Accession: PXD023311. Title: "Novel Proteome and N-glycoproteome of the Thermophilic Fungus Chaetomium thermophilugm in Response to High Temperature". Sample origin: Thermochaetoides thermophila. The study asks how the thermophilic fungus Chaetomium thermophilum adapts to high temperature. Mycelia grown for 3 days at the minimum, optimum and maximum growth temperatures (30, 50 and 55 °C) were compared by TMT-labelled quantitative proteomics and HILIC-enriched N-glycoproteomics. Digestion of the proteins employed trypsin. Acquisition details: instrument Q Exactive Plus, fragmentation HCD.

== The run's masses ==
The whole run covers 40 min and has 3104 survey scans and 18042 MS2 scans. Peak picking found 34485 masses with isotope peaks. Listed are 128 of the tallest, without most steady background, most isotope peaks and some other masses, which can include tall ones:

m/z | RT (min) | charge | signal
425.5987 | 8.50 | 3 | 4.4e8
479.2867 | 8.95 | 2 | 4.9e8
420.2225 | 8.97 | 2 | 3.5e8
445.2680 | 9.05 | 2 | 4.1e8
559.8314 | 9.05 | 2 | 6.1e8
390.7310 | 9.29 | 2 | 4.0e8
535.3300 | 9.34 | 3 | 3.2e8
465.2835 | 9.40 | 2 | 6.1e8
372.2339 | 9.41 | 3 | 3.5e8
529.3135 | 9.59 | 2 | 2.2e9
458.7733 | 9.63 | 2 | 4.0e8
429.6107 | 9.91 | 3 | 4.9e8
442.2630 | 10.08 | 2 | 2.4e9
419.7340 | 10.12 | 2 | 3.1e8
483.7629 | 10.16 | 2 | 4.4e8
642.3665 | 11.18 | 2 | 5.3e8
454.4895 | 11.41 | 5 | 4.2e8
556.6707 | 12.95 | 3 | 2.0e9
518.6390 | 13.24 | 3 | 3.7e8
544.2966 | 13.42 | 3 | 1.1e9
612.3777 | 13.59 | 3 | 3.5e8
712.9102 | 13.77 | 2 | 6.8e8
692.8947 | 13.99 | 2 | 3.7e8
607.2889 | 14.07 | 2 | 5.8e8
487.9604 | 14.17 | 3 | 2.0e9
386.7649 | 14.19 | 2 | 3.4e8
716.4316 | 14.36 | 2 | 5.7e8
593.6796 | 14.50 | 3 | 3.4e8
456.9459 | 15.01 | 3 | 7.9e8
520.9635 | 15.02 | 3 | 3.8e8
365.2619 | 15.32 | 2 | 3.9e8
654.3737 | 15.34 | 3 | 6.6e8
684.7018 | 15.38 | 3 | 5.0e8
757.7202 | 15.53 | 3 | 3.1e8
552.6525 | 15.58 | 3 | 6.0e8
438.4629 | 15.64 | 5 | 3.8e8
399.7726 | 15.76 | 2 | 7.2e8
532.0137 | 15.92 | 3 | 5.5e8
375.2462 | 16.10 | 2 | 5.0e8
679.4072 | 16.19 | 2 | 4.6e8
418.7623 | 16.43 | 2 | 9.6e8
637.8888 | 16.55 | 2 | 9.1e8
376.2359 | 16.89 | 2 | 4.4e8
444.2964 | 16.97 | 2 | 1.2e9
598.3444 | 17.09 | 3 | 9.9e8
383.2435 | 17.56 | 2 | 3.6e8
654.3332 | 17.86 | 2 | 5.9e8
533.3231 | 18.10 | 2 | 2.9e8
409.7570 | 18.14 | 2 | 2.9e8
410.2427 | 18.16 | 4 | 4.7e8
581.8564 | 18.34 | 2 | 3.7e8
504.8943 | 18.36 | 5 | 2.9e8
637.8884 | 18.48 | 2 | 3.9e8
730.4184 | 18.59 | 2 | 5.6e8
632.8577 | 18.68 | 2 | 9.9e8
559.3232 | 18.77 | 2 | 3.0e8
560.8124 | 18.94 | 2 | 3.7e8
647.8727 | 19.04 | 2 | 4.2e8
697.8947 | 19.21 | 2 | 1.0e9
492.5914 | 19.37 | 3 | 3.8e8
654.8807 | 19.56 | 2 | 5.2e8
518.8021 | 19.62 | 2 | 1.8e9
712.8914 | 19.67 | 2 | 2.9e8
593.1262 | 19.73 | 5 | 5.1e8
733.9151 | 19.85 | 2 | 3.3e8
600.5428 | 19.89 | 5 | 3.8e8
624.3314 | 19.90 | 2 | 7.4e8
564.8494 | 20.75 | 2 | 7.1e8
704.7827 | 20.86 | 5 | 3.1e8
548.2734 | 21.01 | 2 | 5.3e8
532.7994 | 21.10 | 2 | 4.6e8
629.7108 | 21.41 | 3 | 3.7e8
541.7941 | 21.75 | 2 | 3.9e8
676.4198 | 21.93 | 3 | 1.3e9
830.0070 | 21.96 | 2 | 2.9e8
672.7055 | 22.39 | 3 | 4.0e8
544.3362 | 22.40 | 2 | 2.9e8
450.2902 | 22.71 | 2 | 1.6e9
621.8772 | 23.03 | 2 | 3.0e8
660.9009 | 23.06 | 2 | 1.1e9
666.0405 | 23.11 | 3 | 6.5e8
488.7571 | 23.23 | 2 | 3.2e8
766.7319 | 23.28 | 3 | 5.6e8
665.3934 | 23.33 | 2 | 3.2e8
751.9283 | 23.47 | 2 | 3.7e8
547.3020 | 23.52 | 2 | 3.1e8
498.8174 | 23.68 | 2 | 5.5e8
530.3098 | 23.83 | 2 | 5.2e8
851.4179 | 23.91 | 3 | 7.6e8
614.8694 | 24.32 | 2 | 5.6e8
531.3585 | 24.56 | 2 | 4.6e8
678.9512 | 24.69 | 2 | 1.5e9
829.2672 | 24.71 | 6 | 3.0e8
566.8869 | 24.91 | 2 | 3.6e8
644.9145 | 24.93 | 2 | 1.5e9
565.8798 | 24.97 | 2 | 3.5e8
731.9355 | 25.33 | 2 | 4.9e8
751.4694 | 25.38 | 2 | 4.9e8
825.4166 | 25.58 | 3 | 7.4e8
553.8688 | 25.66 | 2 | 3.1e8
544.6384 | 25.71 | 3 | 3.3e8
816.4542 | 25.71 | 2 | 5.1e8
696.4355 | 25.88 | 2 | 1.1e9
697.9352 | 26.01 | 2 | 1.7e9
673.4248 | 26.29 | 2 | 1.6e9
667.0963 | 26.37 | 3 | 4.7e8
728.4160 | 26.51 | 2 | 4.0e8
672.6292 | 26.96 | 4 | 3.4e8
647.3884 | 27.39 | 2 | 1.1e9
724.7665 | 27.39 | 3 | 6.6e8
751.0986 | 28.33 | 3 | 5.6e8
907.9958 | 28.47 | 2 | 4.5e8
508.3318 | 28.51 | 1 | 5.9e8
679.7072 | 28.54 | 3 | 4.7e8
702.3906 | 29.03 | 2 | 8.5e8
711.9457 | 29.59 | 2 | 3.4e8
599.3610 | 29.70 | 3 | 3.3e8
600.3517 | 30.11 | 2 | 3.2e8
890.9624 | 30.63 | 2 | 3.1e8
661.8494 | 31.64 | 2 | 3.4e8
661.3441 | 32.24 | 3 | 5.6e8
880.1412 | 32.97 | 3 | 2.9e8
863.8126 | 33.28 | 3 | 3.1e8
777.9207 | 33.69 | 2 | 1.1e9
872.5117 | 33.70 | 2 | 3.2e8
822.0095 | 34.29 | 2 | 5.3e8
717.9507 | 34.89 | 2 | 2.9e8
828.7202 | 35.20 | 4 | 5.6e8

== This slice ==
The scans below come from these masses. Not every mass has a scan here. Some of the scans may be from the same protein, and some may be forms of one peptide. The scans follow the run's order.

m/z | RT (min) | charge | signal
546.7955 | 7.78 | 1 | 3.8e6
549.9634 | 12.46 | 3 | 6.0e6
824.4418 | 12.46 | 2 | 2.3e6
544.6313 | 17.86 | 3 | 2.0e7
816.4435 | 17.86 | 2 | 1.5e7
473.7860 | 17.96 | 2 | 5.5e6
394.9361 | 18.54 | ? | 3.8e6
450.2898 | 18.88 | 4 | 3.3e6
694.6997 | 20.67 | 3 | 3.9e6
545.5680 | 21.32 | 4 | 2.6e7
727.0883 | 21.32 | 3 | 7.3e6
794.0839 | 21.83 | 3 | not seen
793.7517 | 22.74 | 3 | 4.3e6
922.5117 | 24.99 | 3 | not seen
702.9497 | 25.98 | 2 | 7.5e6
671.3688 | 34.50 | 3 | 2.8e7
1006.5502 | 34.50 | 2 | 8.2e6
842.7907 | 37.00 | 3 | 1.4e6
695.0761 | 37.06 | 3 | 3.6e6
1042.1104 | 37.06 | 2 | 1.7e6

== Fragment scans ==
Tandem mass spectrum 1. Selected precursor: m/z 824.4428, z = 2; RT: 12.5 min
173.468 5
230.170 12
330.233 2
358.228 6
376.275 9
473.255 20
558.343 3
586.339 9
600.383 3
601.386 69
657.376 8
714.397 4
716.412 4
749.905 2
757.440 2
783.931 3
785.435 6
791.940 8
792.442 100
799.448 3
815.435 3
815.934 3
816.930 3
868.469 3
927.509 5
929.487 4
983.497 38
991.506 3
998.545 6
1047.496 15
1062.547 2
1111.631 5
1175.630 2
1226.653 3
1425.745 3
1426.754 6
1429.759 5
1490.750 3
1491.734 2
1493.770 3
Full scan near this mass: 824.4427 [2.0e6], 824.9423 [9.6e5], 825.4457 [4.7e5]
Rank 1: (tmt)-QDIAGAM(ox)DPQK(tmt) (firm)
From: Putative ADP-ribosylation factor (CTHT_0041850, G0SAD1, Chaetomium thermophilum)
Peak labels: 792.442 is p-CH4SO(2+) | 601.386 is y3 | 983.497 is b8-CH4SO | 473.255 is b2 | 1047.496 is b8 | 230.170 is cleaved tag | 376.275 is y1 | 586.339 is b3 | 657.376 is b4 | 785.435 is b6 | 998.545 is y8-CH4SO | 358.228 is b1 | 1111.631 is y9-CH4SO | 927.509 is y7-CH4SO | 714.397 is b5 | 716.412 is y4 | 1226.653 is y10-CH4SO | 558.343 is a3 | 815.934 is p-NH3(2+) | 799.448 is y5-CH4SO | 815.435 is p-H2O(2+) | 868.469 is b7-CH4SO | 991.506 is y7 | 330.233 is a1 | 1175.630 is y9 | 1062.547 is y8 | 757.440 is a6

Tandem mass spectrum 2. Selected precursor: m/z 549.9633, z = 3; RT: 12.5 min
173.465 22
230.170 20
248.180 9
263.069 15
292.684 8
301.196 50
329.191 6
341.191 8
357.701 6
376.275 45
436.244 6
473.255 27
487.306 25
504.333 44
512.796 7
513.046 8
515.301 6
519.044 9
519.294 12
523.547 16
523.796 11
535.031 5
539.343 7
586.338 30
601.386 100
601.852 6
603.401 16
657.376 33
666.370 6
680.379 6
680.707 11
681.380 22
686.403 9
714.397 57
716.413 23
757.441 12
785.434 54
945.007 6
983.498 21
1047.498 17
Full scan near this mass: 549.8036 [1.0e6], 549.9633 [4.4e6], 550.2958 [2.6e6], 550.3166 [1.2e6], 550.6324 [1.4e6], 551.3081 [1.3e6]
The same neutral mass as scan 1, at another charge and at about the same time. The peaks in common include that scan's b3, b4, b5, b6, b8, y1, y3 and y4.
Rank 1: (tmt)-QDIAGAM(ox)DPQK(tmt) (firm)
From: Putative ADP-ribosylation factor (CTHT_0041850, G0SAD1, Chaetomium thermophilum)
Peak labels: 601.386 is y3 | 714.397 is b5 | 785.434 is b6 | 301.196 is y3(2+) | 376.275 is y1 | 504.333 is y2 | 657.376 is b4 | 586.338 is b3 | 473.255 is b2 | 487.306 is y2-NH3 | 716.413 is y4 | 983.498 is b8-CH4SO | 230.170 is cleaved tag | 1047.498 is b8 | 263.069 is M(ox)D internal | 757.441 is a6 | 686.403 is a5 | 292.684 is y3-NH3(2+)

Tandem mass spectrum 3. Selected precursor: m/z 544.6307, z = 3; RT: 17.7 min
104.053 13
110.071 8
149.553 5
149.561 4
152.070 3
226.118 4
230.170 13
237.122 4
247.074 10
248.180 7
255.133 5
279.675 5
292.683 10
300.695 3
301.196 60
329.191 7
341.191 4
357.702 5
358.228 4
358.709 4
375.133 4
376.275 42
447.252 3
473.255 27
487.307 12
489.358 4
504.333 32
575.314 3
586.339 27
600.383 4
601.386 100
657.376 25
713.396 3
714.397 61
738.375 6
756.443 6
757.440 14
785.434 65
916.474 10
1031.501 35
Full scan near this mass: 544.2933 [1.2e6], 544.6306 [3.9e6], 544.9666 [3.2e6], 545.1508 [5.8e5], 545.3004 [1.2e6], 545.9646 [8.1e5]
Against scan 2, this peptide measures about 16.00 Da lighter. Recurring here: that scan's b3, b4, b5, b6, y1, y2, y3 and y3(2+). Shifted by that mass: that scan's b8 to 1031.501.
Rank 1: (tmt)-QDIAGAMDPQK(tmt) (firm)
From: Putative ADP-ribosylation factor (CTHT_0041850, G0SAD1, Chaetomium thermophilum)
Peak labels: 601.386 is y3 | 785.434 is b6 | 714.397 is b5 | 301.196 is y3(2+) | 376.275 is y1 | 1031.501 is b8 | 504.333 is y2 | 473.255 is b2 | 586.339 is b3 | 657.376 is b4 | 757.440 is a6 | 104.053 is imm M | 230.170 is cleaved tag | 487.307 is y2-NH3 | 916.474 is b7 | 292.683 is y3-NH3(2+) | 247.074 is MD internal | 226.118 is PQ internal | 358.228 is b1 | 358.709 is y4(2+) | 375.133 is GAMD internal

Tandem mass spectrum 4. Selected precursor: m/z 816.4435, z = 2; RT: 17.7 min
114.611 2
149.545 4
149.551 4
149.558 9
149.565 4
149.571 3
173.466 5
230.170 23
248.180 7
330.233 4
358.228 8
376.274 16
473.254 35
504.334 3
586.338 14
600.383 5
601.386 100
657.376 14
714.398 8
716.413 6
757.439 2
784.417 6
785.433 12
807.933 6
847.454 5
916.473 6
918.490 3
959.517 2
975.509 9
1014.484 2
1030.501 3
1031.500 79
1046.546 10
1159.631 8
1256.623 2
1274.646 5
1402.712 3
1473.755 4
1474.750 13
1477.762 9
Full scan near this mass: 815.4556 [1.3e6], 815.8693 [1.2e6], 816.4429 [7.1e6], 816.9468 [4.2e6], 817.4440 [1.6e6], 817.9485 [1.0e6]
The same neutral mass as scan 3, at another charge and at about the same time. Shared peaks include scan 3's b4, b5, b6, b7, b8, y1, y2 and y3.
Rank 1: (tmt)-QDIAGAMDPQK(tmt) (firm)
From: Putative ADP-ribosylation factor (CTHT_0041850, G0SAD1, Chaetomium thermophilum)
Peak labels: 601.386 is y3 | 1031.500 is b8 | 473.254 is b2 | 230.170 is cleaved tag | 376.274 is y1 | 586.338 is b3 | 657.376 is b4 | 785.433 is b6 | 1046.546 is y8 | 975.509 is y7 | 358.228 is b1 | 714.398 is b5 | 1159.631 is y9 | 807.933 is p-NH3(2+) | 716.413 is y4 | 916.473 is b7 | 847.454 is y5 | 330.233 is a1 | 504.334 is y2 | 918.490 is y6 | 757.439 is a6

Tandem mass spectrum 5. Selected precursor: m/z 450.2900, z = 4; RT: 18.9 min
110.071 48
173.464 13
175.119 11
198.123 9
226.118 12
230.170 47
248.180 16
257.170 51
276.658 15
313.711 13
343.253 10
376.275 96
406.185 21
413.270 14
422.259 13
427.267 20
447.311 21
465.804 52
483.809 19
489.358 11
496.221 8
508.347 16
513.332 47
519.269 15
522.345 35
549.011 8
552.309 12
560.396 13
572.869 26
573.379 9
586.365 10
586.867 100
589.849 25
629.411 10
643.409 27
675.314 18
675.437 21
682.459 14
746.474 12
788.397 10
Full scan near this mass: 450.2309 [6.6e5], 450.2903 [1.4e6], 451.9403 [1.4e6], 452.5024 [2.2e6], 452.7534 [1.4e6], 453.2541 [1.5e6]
Rank 1: (tmt)-ITEK(tmt)LELHK(tmt) (firm)
From: Putative ADP-ribosylation factor (CTHT_0041850, G0SAD1, Chaetomium thermophilum)
Peak labels: 586.867 is b6(2+) | 376.275 is y1 | 465.804 is b4(2+) | 257.170 is y2(2+) | 110.071 is imm H | 230.170 is cleaved tag | 513.332 is y2 | 522.345 is b5(2+) | 643.409 is b7(2+) | 313.711 is y3(2+) | 343.253 is b1

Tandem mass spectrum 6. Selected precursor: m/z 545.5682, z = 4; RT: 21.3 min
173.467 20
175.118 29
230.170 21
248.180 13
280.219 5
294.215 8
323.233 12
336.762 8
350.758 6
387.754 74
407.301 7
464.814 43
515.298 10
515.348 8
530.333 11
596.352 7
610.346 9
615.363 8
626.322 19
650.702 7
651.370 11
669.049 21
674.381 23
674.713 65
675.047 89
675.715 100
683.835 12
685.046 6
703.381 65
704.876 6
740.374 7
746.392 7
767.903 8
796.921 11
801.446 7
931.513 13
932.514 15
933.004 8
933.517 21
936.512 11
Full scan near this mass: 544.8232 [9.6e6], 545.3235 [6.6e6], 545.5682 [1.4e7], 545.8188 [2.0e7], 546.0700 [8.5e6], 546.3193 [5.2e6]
Rank 1: (tmt)-K(tmt)LLDMC(cam)ADELK(tmt)R (firm)
From: Proteasome subunit beta (CTHT_0065060, G0SG52, Chaetomium thermophilum)
Peak labels: 387.754 is y4(2+) | 703.381 is b8(2+) | 464.814 is b4(2+) | 175.118 is y1 | 669.049 is b11(3+) | 230.170 is cleaved tag | 626.322 is y8(2+) | 683.835 is y9(2+) | 323.233 is y3(2+) | 796.921 is y11(2+) | 530.333 is b5(2+) | 610.346 is b6(2+) | 294.215 is b1(2+) | 767.903 is b9(2+) | 515.348 is y2-NH3 | 740.374 is y10(2+) | 407.301 is b3(2+) | 350.758 is b2(2+)

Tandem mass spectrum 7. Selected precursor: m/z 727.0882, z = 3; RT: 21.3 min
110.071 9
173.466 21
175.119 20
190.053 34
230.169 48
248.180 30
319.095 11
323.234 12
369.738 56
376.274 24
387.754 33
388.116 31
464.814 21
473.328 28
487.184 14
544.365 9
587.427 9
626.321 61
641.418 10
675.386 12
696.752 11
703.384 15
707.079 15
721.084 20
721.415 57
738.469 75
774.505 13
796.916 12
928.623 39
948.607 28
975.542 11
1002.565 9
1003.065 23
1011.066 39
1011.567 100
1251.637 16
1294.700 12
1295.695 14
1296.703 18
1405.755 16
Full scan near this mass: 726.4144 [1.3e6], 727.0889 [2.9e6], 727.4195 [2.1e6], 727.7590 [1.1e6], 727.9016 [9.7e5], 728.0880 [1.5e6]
Same neutral mass as scan 6, at another charge and at about the same time. The peaks in common include that scan's b4(2+), b8(2+), y1, y3(2+), y4(2+), y8(2+) and y11(2+).
Rank 1: (tmt)-K(tmt)LLDMC(cam)ADELK(tmt)R (good)
From: Proteasome subunit beta (CTHT_0065060, G0SG52, Chaetomium thermophilum)
Peak labels: 626.321 is y8(2+) | 721.415 is p-NH3(3+) | 230.169 is cleaved tag | 928.623 is b4 | 387.754 is y4(2+) | 1003.065 is b11(2+) | 464.814 is b4(2+) | 721.084 is p-H2O(3+) | 175.119 is y1 | 1405.755 is b8 | 1251.637 is y8 | 703.384 is b8(2+) | 774.505 is y4 | 323.234 is y3(2+) | 796.916 is y11(2+) | 587.427 is b1

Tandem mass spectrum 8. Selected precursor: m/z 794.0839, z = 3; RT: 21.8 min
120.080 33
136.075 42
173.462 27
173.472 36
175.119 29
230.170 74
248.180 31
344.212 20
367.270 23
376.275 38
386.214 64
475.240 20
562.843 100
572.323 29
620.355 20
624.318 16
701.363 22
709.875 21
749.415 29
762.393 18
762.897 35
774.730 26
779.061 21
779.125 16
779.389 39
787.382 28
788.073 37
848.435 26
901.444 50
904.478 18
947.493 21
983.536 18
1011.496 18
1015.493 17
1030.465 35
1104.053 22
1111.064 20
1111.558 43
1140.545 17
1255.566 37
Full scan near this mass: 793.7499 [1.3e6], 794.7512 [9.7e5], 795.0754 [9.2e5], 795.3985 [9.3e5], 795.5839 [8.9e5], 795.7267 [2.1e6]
Rank 1: (tmt)-NIDEFYEN(deam)YNNK(tmt)K(tmt) with an M+1 precursor (good)
From: Clathrin light chain (CTHT_0067810, G0SGW5, Chaetomium thermophilum)
Peak labels: 562.843 is y5(2+) | 230.170 is cleaved tag | 136.075 is imm Y | 376.275 is y1 | 788.073 is p-NH3(3+) | 1255.566 is b8 | 120.080 is imm F | 572.323 is b3 | 749.415 is YNNK(tmt) internal | 848.435 is b5 | 367.270 is y2(2+) | 701.363 is b4 | 620.355 is y6(2+) | 344.212 is b1 | 1011.496 is b6 | 1140.545 is b7

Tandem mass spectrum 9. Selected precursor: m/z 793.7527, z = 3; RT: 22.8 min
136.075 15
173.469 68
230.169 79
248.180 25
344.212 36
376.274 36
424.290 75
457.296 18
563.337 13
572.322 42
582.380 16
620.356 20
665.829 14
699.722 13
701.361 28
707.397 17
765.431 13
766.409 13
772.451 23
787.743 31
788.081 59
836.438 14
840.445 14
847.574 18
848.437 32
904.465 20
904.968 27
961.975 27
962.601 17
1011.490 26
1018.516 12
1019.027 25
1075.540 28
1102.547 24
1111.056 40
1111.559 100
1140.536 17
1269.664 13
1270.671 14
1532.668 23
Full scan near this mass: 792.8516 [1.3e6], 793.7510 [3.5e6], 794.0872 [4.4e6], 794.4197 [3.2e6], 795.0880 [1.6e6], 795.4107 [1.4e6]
Rank 1: (tmt)-NIDEFYENYN(deam)NK(tmt)K(tmt) (firm)
From: Clathrin light chain (CTHT_0067810, G0SGW5, Chaetomium thermophilum)
Peak labels: 230.169 is cleaved tag | 424.290 is y3(2+) | 788.081 is p-NH3(3+) | 572.322 is b3 | 344.212 is b1 | 376.274 is y1 | 848.437 is b5 | 787.743 is p-H2O(3+) | 701.361 is b4 | 961.975 is y11(2+) | 904.968 is y10(2+) iso1 | 1011.490 is b6 | 1532.668 is b10 | 904.465 is y10(2+) | 620.356 is y6(2+) | 847.574 is y3 | 457.296 is b2 | 1140.536 is b7 | 962.601 is y4 | 136.075 is imm Y | 766.409 is y8(2+) | 563.337 is y5(2+) | 1018.516 is y12(2+)

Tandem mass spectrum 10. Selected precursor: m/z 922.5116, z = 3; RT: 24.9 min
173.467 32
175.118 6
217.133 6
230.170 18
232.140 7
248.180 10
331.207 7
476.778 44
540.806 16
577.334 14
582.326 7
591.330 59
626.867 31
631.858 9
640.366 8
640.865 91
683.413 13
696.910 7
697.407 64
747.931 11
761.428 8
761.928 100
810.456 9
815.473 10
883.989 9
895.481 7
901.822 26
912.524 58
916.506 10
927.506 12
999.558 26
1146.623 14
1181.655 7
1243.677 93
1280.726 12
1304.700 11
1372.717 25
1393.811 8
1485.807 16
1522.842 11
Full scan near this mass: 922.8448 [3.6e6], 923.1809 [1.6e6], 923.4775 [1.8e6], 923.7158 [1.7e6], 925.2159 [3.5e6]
Rank 1: (tmt)-SYK(tmt)DQTVIEPFSPGTNVIVGR (firm)
From: Structural maintenance of chromosomes protein (CTHT_0026200, G0S6B9, Chaetomium thermophilum)
Peak labels: 761.928 is b9(2+) | 1243.677 is y12 | 640.865 is b7(2+) | 697.407 is b8(2+) | 591.330 is b6(2+) | 912.524 is y9 | 476.778 is b4(2+) | 999.558 is y10 | 1372.717 is y13 | 230.170 is cleaved tag | 540.806 is b5(2+) | 1485.807 is y14 | 1146.623 is y11 | 1280.726 is b7 | 927.506 is b12(2+) | 1522.842 is b9 | 916.506 is p-H2O(3+) | 815.473 is y8 | 810.456 is b10(2+) | 883.989 is b11(2+) | 631.858 is b7-H2O(2+) | 1393.811 is b8 | 232.140 is y2 | 1181.655 is b6 | 582.326 is b6-H2O(2+) | 331.207 is y3 | 175.118 is y1

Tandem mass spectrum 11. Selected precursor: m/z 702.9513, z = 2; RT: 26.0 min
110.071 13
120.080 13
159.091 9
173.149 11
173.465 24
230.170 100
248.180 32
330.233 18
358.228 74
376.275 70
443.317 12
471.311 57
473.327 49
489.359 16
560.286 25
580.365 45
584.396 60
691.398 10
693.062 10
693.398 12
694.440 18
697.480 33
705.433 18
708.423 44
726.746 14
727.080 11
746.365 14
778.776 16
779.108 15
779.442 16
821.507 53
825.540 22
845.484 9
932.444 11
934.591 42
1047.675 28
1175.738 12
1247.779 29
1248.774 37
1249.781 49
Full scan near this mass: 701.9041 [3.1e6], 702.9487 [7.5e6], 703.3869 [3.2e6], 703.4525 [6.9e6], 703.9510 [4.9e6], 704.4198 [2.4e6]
Rank 1: (tmt)-QIIIQGFK(tmt) (firm)
From: Structural maintenance of chromosomes protein (CTHT_0026200, G0S6B9, Chaetomium thermophilum)
Peak labels: 230.170 is cleaved tag | 358.228 is b1 | 376.275 is y1 | 584.396 is b3 | 471.311 is b2 | 821.507 is y5 | 580.365 is y3 | 708.423 is y4 | 934.591 is y6 | 697.480 is b4 | 1047.675 is y7 | 825.540 is b5 | 694.440 is p-NH3(2+) | 330.233 is a1 | 120.080 is imm F | 443.317 is a2 | 691.398 is y4-NH3
Looks chimeric with: (tmt)-NTDWWPK(tmt) (2+), giving 473.327 is y2 | 560.286 is b3 | 746.365 is b4 | 845.484 is y4 | 932.444 is b5

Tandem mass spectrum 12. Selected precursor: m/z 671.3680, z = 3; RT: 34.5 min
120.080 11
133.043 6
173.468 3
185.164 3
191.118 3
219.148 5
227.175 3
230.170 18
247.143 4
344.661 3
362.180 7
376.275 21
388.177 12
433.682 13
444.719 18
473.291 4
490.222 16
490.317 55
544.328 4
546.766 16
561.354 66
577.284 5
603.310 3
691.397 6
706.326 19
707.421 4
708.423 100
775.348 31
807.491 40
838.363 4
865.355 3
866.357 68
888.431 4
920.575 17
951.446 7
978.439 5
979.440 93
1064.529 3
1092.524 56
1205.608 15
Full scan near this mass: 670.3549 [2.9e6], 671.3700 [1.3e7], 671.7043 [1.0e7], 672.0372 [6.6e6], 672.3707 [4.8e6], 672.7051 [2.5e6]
Rank 1: (tmt)-EMSEC(cam)LLLVFANK(tmt) (firm)
From: Putative ADP-ribosylation factor (CTHT_0041850, G0SAD1, Chaetomium thermophilum)
Peak labels: 708.423 is y4 | 979.440 is b6 | 866.357 is b5 | 561.354 is y3 | 1092.524 is b7 | 490.317 is y2 | 807.491 is y5 | 376.275 is y1 | 706.326 is b4 | 230.170 is cleaved tag | 920.575 is y6 | 1205.608 is b8 | 120.080 is imm F | 951.446 is a6 | 133.043 is imm C(cam) | 691.397 is y4-NH3 | 577.284 is b3 | 219.148 is VF-CO internal | 544.328 is y3-NH3 | 473.291 is y2-NH3 | 838.363 is a5 | 247.143 is VF internal | 227.175 is LL internal | 1064.529 is a7

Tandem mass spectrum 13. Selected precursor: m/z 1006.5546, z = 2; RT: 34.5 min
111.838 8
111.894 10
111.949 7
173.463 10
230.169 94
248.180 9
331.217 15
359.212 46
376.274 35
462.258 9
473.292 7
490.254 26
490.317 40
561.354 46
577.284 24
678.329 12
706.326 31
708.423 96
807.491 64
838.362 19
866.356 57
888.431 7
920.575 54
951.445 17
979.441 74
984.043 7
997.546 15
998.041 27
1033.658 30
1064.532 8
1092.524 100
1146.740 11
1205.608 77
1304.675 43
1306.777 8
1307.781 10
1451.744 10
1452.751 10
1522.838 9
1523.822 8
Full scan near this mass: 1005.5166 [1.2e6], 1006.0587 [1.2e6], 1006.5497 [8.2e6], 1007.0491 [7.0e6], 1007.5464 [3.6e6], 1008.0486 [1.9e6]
The same neutral mass as scan 12, in a different charge state and at about the same time. The peaks in common include scan 12's b7, b8, y1, y2, y3, y4, y5 and y6.
Rank 1: (tmt)-EMSEC(cam)LLLVFANK(tmt) (firm)
From: Putative ADP-ribosylation factor (CTHT_0041850, G0SAD1, Chaetomium thermophilum)
Peak labels: 1092.524 is b7 | 708.423 is y4 | 230.169 is cleaved tag | 1205.608 is b8 | 979.441 is b6 | 807.491 is y5 | 866.356 is b5 | 920.575 is y6 | 561.354 is y3 | 359.212 is b1 | 1304.675 is b9 | 490.317 is y2 | 376.274 is y1 | 706.326 is b4 | 1033.658 is y7 | 998.041 is p-NH3(2+) | 490.254 is b2 | 577.284 is b3 | 838.362 is a5 | 951.445 is a6 | 331.217 is a1 | 997.546 is p-H2O(2+) | 678.329 is a4 | 1146.740 is y8 | 1452.751 is b10 iso1 | 1307.781 is y9 iso1 | 1451.744 is b10 | 1522.838 is y11 | 462.258 is a2 | 1064.532 is a7 | 1306.777 is y9 | 473.292 is y2-NH3

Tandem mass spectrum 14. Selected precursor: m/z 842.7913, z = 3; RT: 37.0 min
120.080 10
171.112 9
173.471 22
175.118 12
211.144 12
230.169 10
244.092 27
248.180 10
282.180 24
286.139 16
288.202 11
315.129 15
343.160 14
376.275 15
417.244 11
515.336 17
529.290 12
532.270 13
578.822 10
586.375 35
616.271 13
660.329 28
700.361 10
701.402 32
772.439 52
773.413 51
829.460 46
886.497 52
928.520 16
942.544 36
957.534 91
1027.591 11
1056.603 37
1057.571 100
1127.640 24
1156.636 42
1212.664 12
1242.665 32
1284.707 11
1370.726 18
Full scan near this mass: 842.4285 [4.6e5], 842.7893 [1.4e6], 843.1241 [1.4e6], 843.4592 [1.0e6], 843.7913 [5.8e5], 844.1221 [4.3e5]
Rank 1: (tmt)-TLAAN(deam)AGLDVQDAVALLQDELR (firm)
From: T-complex protein 1 subunit zeta (CTHT_0019120, G0S2Z9, Chaetomium thermophilum)
Peak labels: 1057.571 is b9 | 957.534 is y8 | 772.439 is b6 | 886.497 is y7 | 773.413 is y6 | 829.460 is b7 | 1156.636 is b10 | 1056.603 is y9 | 942.544 is b8 | 586.375 is b4 | 701.402 is b5 | 1242.665 is y11 | 660.329 is y5 | 244.092 is QD internal | 1127.640 is y10 | 1370.726 is y12 | 515.336 is b3 | 286.139 is GLD internal | 315.129 is QDA internal | 343.160 is DVQ internal | 532.270 is y4 | 175.118 is y1 | 417.244 is y3 | 288.202 is y2 | 1284.707 is b11 | 230.169 is cleaved tag | 171.112 is GL internal

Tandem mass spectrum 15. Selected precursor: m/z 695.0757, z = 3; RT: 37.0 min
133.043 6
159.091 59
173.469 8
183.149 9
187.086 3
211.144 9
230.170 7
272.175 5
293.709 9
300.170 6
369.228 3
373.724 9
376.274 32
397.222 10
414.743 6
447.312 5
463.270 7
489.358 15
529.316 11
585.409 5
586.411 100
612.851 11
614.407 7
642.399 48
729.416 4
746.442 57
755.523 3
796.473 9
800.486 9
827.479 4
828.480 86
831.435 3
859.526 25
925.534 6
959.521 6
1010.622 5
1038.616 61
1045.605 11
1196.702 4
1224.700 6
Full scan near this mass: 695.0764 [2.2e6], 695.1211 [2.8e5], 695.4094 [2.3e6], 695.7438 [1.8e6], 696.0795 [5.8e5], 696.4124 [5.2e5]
Rank 1: (tmt)-ELGIWPLWLC(cam)PLK(tmt) (firm)
From: Delta(24)-sterol reductase (CTHT_0043670, G0S8W5, Chaetomium thermophilum)
Peak labels: 586.411 is y3 | 828.480 is b5 | 1038.616 is b7 | 159.091 is imm W | 746.442 is y4 | 642.399 is b4 | 376.274 is y1 | 859.526 is y5 | 489.358 is y2 | 1045.605 is y6 | 529.316 is b3 | 397.222 is IWP internal | 293.709 is y3(2+) | 373.724 is y4(2+) | 211.144 is PL internal | 800.486 is a5 | 183.149 is PL-CO internal | 230.170 is cleaved tag | 614.407 is a4 | 1224.700 is b8 | 925.534 is b6 | 133.043 is imm C(cam) | 300.170 is IW internal | 1010.622 is a7 | 272.175 is IW-CO internal | 1196.702 is a8 | 729.416 is y4-NH3

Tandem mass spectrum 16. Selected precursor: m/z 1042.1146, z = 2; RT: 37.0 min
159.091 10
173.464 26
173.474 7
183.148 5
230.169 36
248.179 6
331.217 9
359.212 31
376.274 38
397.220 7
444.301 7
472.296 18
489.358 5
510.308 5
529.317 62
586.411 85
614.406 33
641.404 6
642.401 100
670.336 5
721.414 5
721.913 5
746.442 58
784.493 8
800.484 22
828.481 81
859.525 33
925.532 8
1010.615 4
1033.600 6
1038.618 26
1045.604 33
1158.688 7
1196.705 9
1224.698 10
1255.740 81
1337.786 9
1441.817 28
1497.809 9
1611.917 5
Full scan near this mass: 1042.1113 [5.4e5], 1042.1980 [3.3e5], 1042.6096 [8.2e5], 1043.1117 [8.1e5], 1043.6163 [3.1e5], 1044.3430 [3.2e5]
Same neutral mass as scan 15, at another charge and at about the same time. Recurring here: scan 15's b7, b8, y1, y2, y3, y4, y5 and y6.
Rank 1: (tmt)-ELGIWPLWLC(cam)PLK(tmt) (firm)
From: Delta(24)-sterol reductase (CTHT_0043670, G0S8W5, Chaetomium thermophilum)
Peak labels: 642.401 is b4 | 586.411 is y3 | 828.481 is b5 | 1255.740 is y8 | 529.317 is b3 | 746.442 is y4 | 376.274 is y1 | 230.169 is cleaved tag | 1045.604 is y6 | 859.525 is y5 | 614.406 is a4 | 359.212 is b1 | 1441.817 is y9 | 1038.618 is b7 | 800.484 is a5 | 472.296 is b2 | 159.091 is imm W | 1224.698 is b8 | 331.217 is a1 | 1196.705 is a8 | 1337.786 is b9 | 1497.809 is b10 | 925.532 is b6 | 1158.688 is y7 | 397.220 is IWP internal | 444.301 is a2 | 1033.600 is p-NH3(2+) | 721.913 is y9(2+) iso1 | 721.414 is y9(2+) | 1611.917 is y11 | 670.336 is PLWLC(cam) internal | 510.308 is IWPL internal | 489.358 is y2 | 1010.615 is a7

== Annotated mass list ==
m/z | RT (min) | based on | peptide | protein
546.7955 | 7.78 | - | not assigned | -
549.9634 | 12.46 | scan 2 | (tmt)-QDIAGAM(ox)DPQK(tmt) | Putative ADP-ribosylation factor (G0SAD1)
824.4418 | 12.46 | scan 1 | (tmt)-QDIAGAM(ox)DPQK(tmt) | Putative ADP-ribosylation factor (G0SAD1)
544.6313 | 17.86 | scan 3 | (tmt)-QDIAGAMDPQK(tmt) | Putative ADP-ribosylation factor (G0SAD1)
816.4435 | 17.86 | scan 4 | (tmt)-QDIAGAMDPQK(tmt) | Putative ADP-ribosylation factor (G0SAD1)
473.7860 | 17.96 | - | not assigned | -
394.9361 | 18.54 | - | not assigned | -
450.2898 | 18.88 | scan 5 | (tmt)-ITEK(tmt)LELHK(tmt) | Putative ADP-ribosylation factor (G0SAD1)
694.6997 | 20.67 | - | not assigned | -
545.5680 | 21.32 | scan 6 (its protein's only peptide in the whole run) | (tmt)-K(tmt)LLDMC(cam)ADELK(tmt)R | Proteasome subunit beta (G0SG52) (rests on one peptide)
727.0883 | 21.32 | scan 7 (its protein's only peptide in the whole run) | (tmt)-K(tmt)LLDMC(cam)ADELK(tmt)R | Proteasome subunit beta (G0SG52) (rests on one peptide)
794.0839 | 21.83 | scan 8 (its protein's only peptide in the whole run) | (tmt)-NIDEFYEN(deam)YNNK(tmt)K(tmt) with an M+1 precursor | Clathrin light chain (G0SGW5) (rests on one peptide)
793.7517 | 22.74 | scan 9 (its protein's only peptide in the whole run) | (tmt)-NIDEFYENYN(deam)NK(tmt)K(tmt) | Clathrin light chain (G0SGW5) (rests on one peptide)
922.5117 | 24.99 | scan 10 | (tmt)-SYK(tmt)DQTVIEPFSPGTNVIVGR | Structural maintenance of chromosomes protein (G0S6B9)
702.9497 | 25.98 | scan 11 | (tmt)-QIIIQGFK(tmt) | Structural maintenance of chromosomes protein (G0S6B9)
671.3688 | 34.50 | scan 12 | (tmt)-EMSEC(cam)LLLVFANK(tmt) | Putative ADP-ribosylation factor (G0SAD1)
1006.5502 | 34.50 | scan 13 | (tmt)-EMSEC(cam)LLLVFANK(tmt) | Putative ADP-ribosylation factor (G0SAD1)
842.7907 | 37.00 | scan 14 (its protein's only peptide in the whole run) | (tmt)-TLAAN(deam)AGLDVQDAVALLQDELR | T-complex protein 1 subunit zeta (G0S2Z9) (rests on one peptide)
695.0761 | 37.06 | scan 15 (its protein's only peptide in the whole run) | (tmt)-ELGIWPLWLC(cam)PLK(tmt) | Delta(24)-sterol reductase (G0S8W5) (rests on one peptide)
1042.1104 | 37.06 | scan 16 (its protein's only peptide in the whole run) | (tmt)-ELGIWPLWLC(cam)PLK(tmt) | Delta(24)-sterol reductase (G0S8W5) (rests on one peptide)

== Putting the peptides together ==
- Scans 1, 2, 3, 4, 5, 12 and 13: 3 peptides of Putative ADP-ribosylation factor (CTHT_0041850, G0SAD1, Chaetomium thermophilum). These scans cover residues 117-149 of its 188 residues.
- Scans 10 and 11: 2 peptides of Structural maintenance of chromosomes protein (CTHT_0026200, G0S6B9, Chaetomium thermophilum). These scans cover residues 5-33 of its 1207 residues.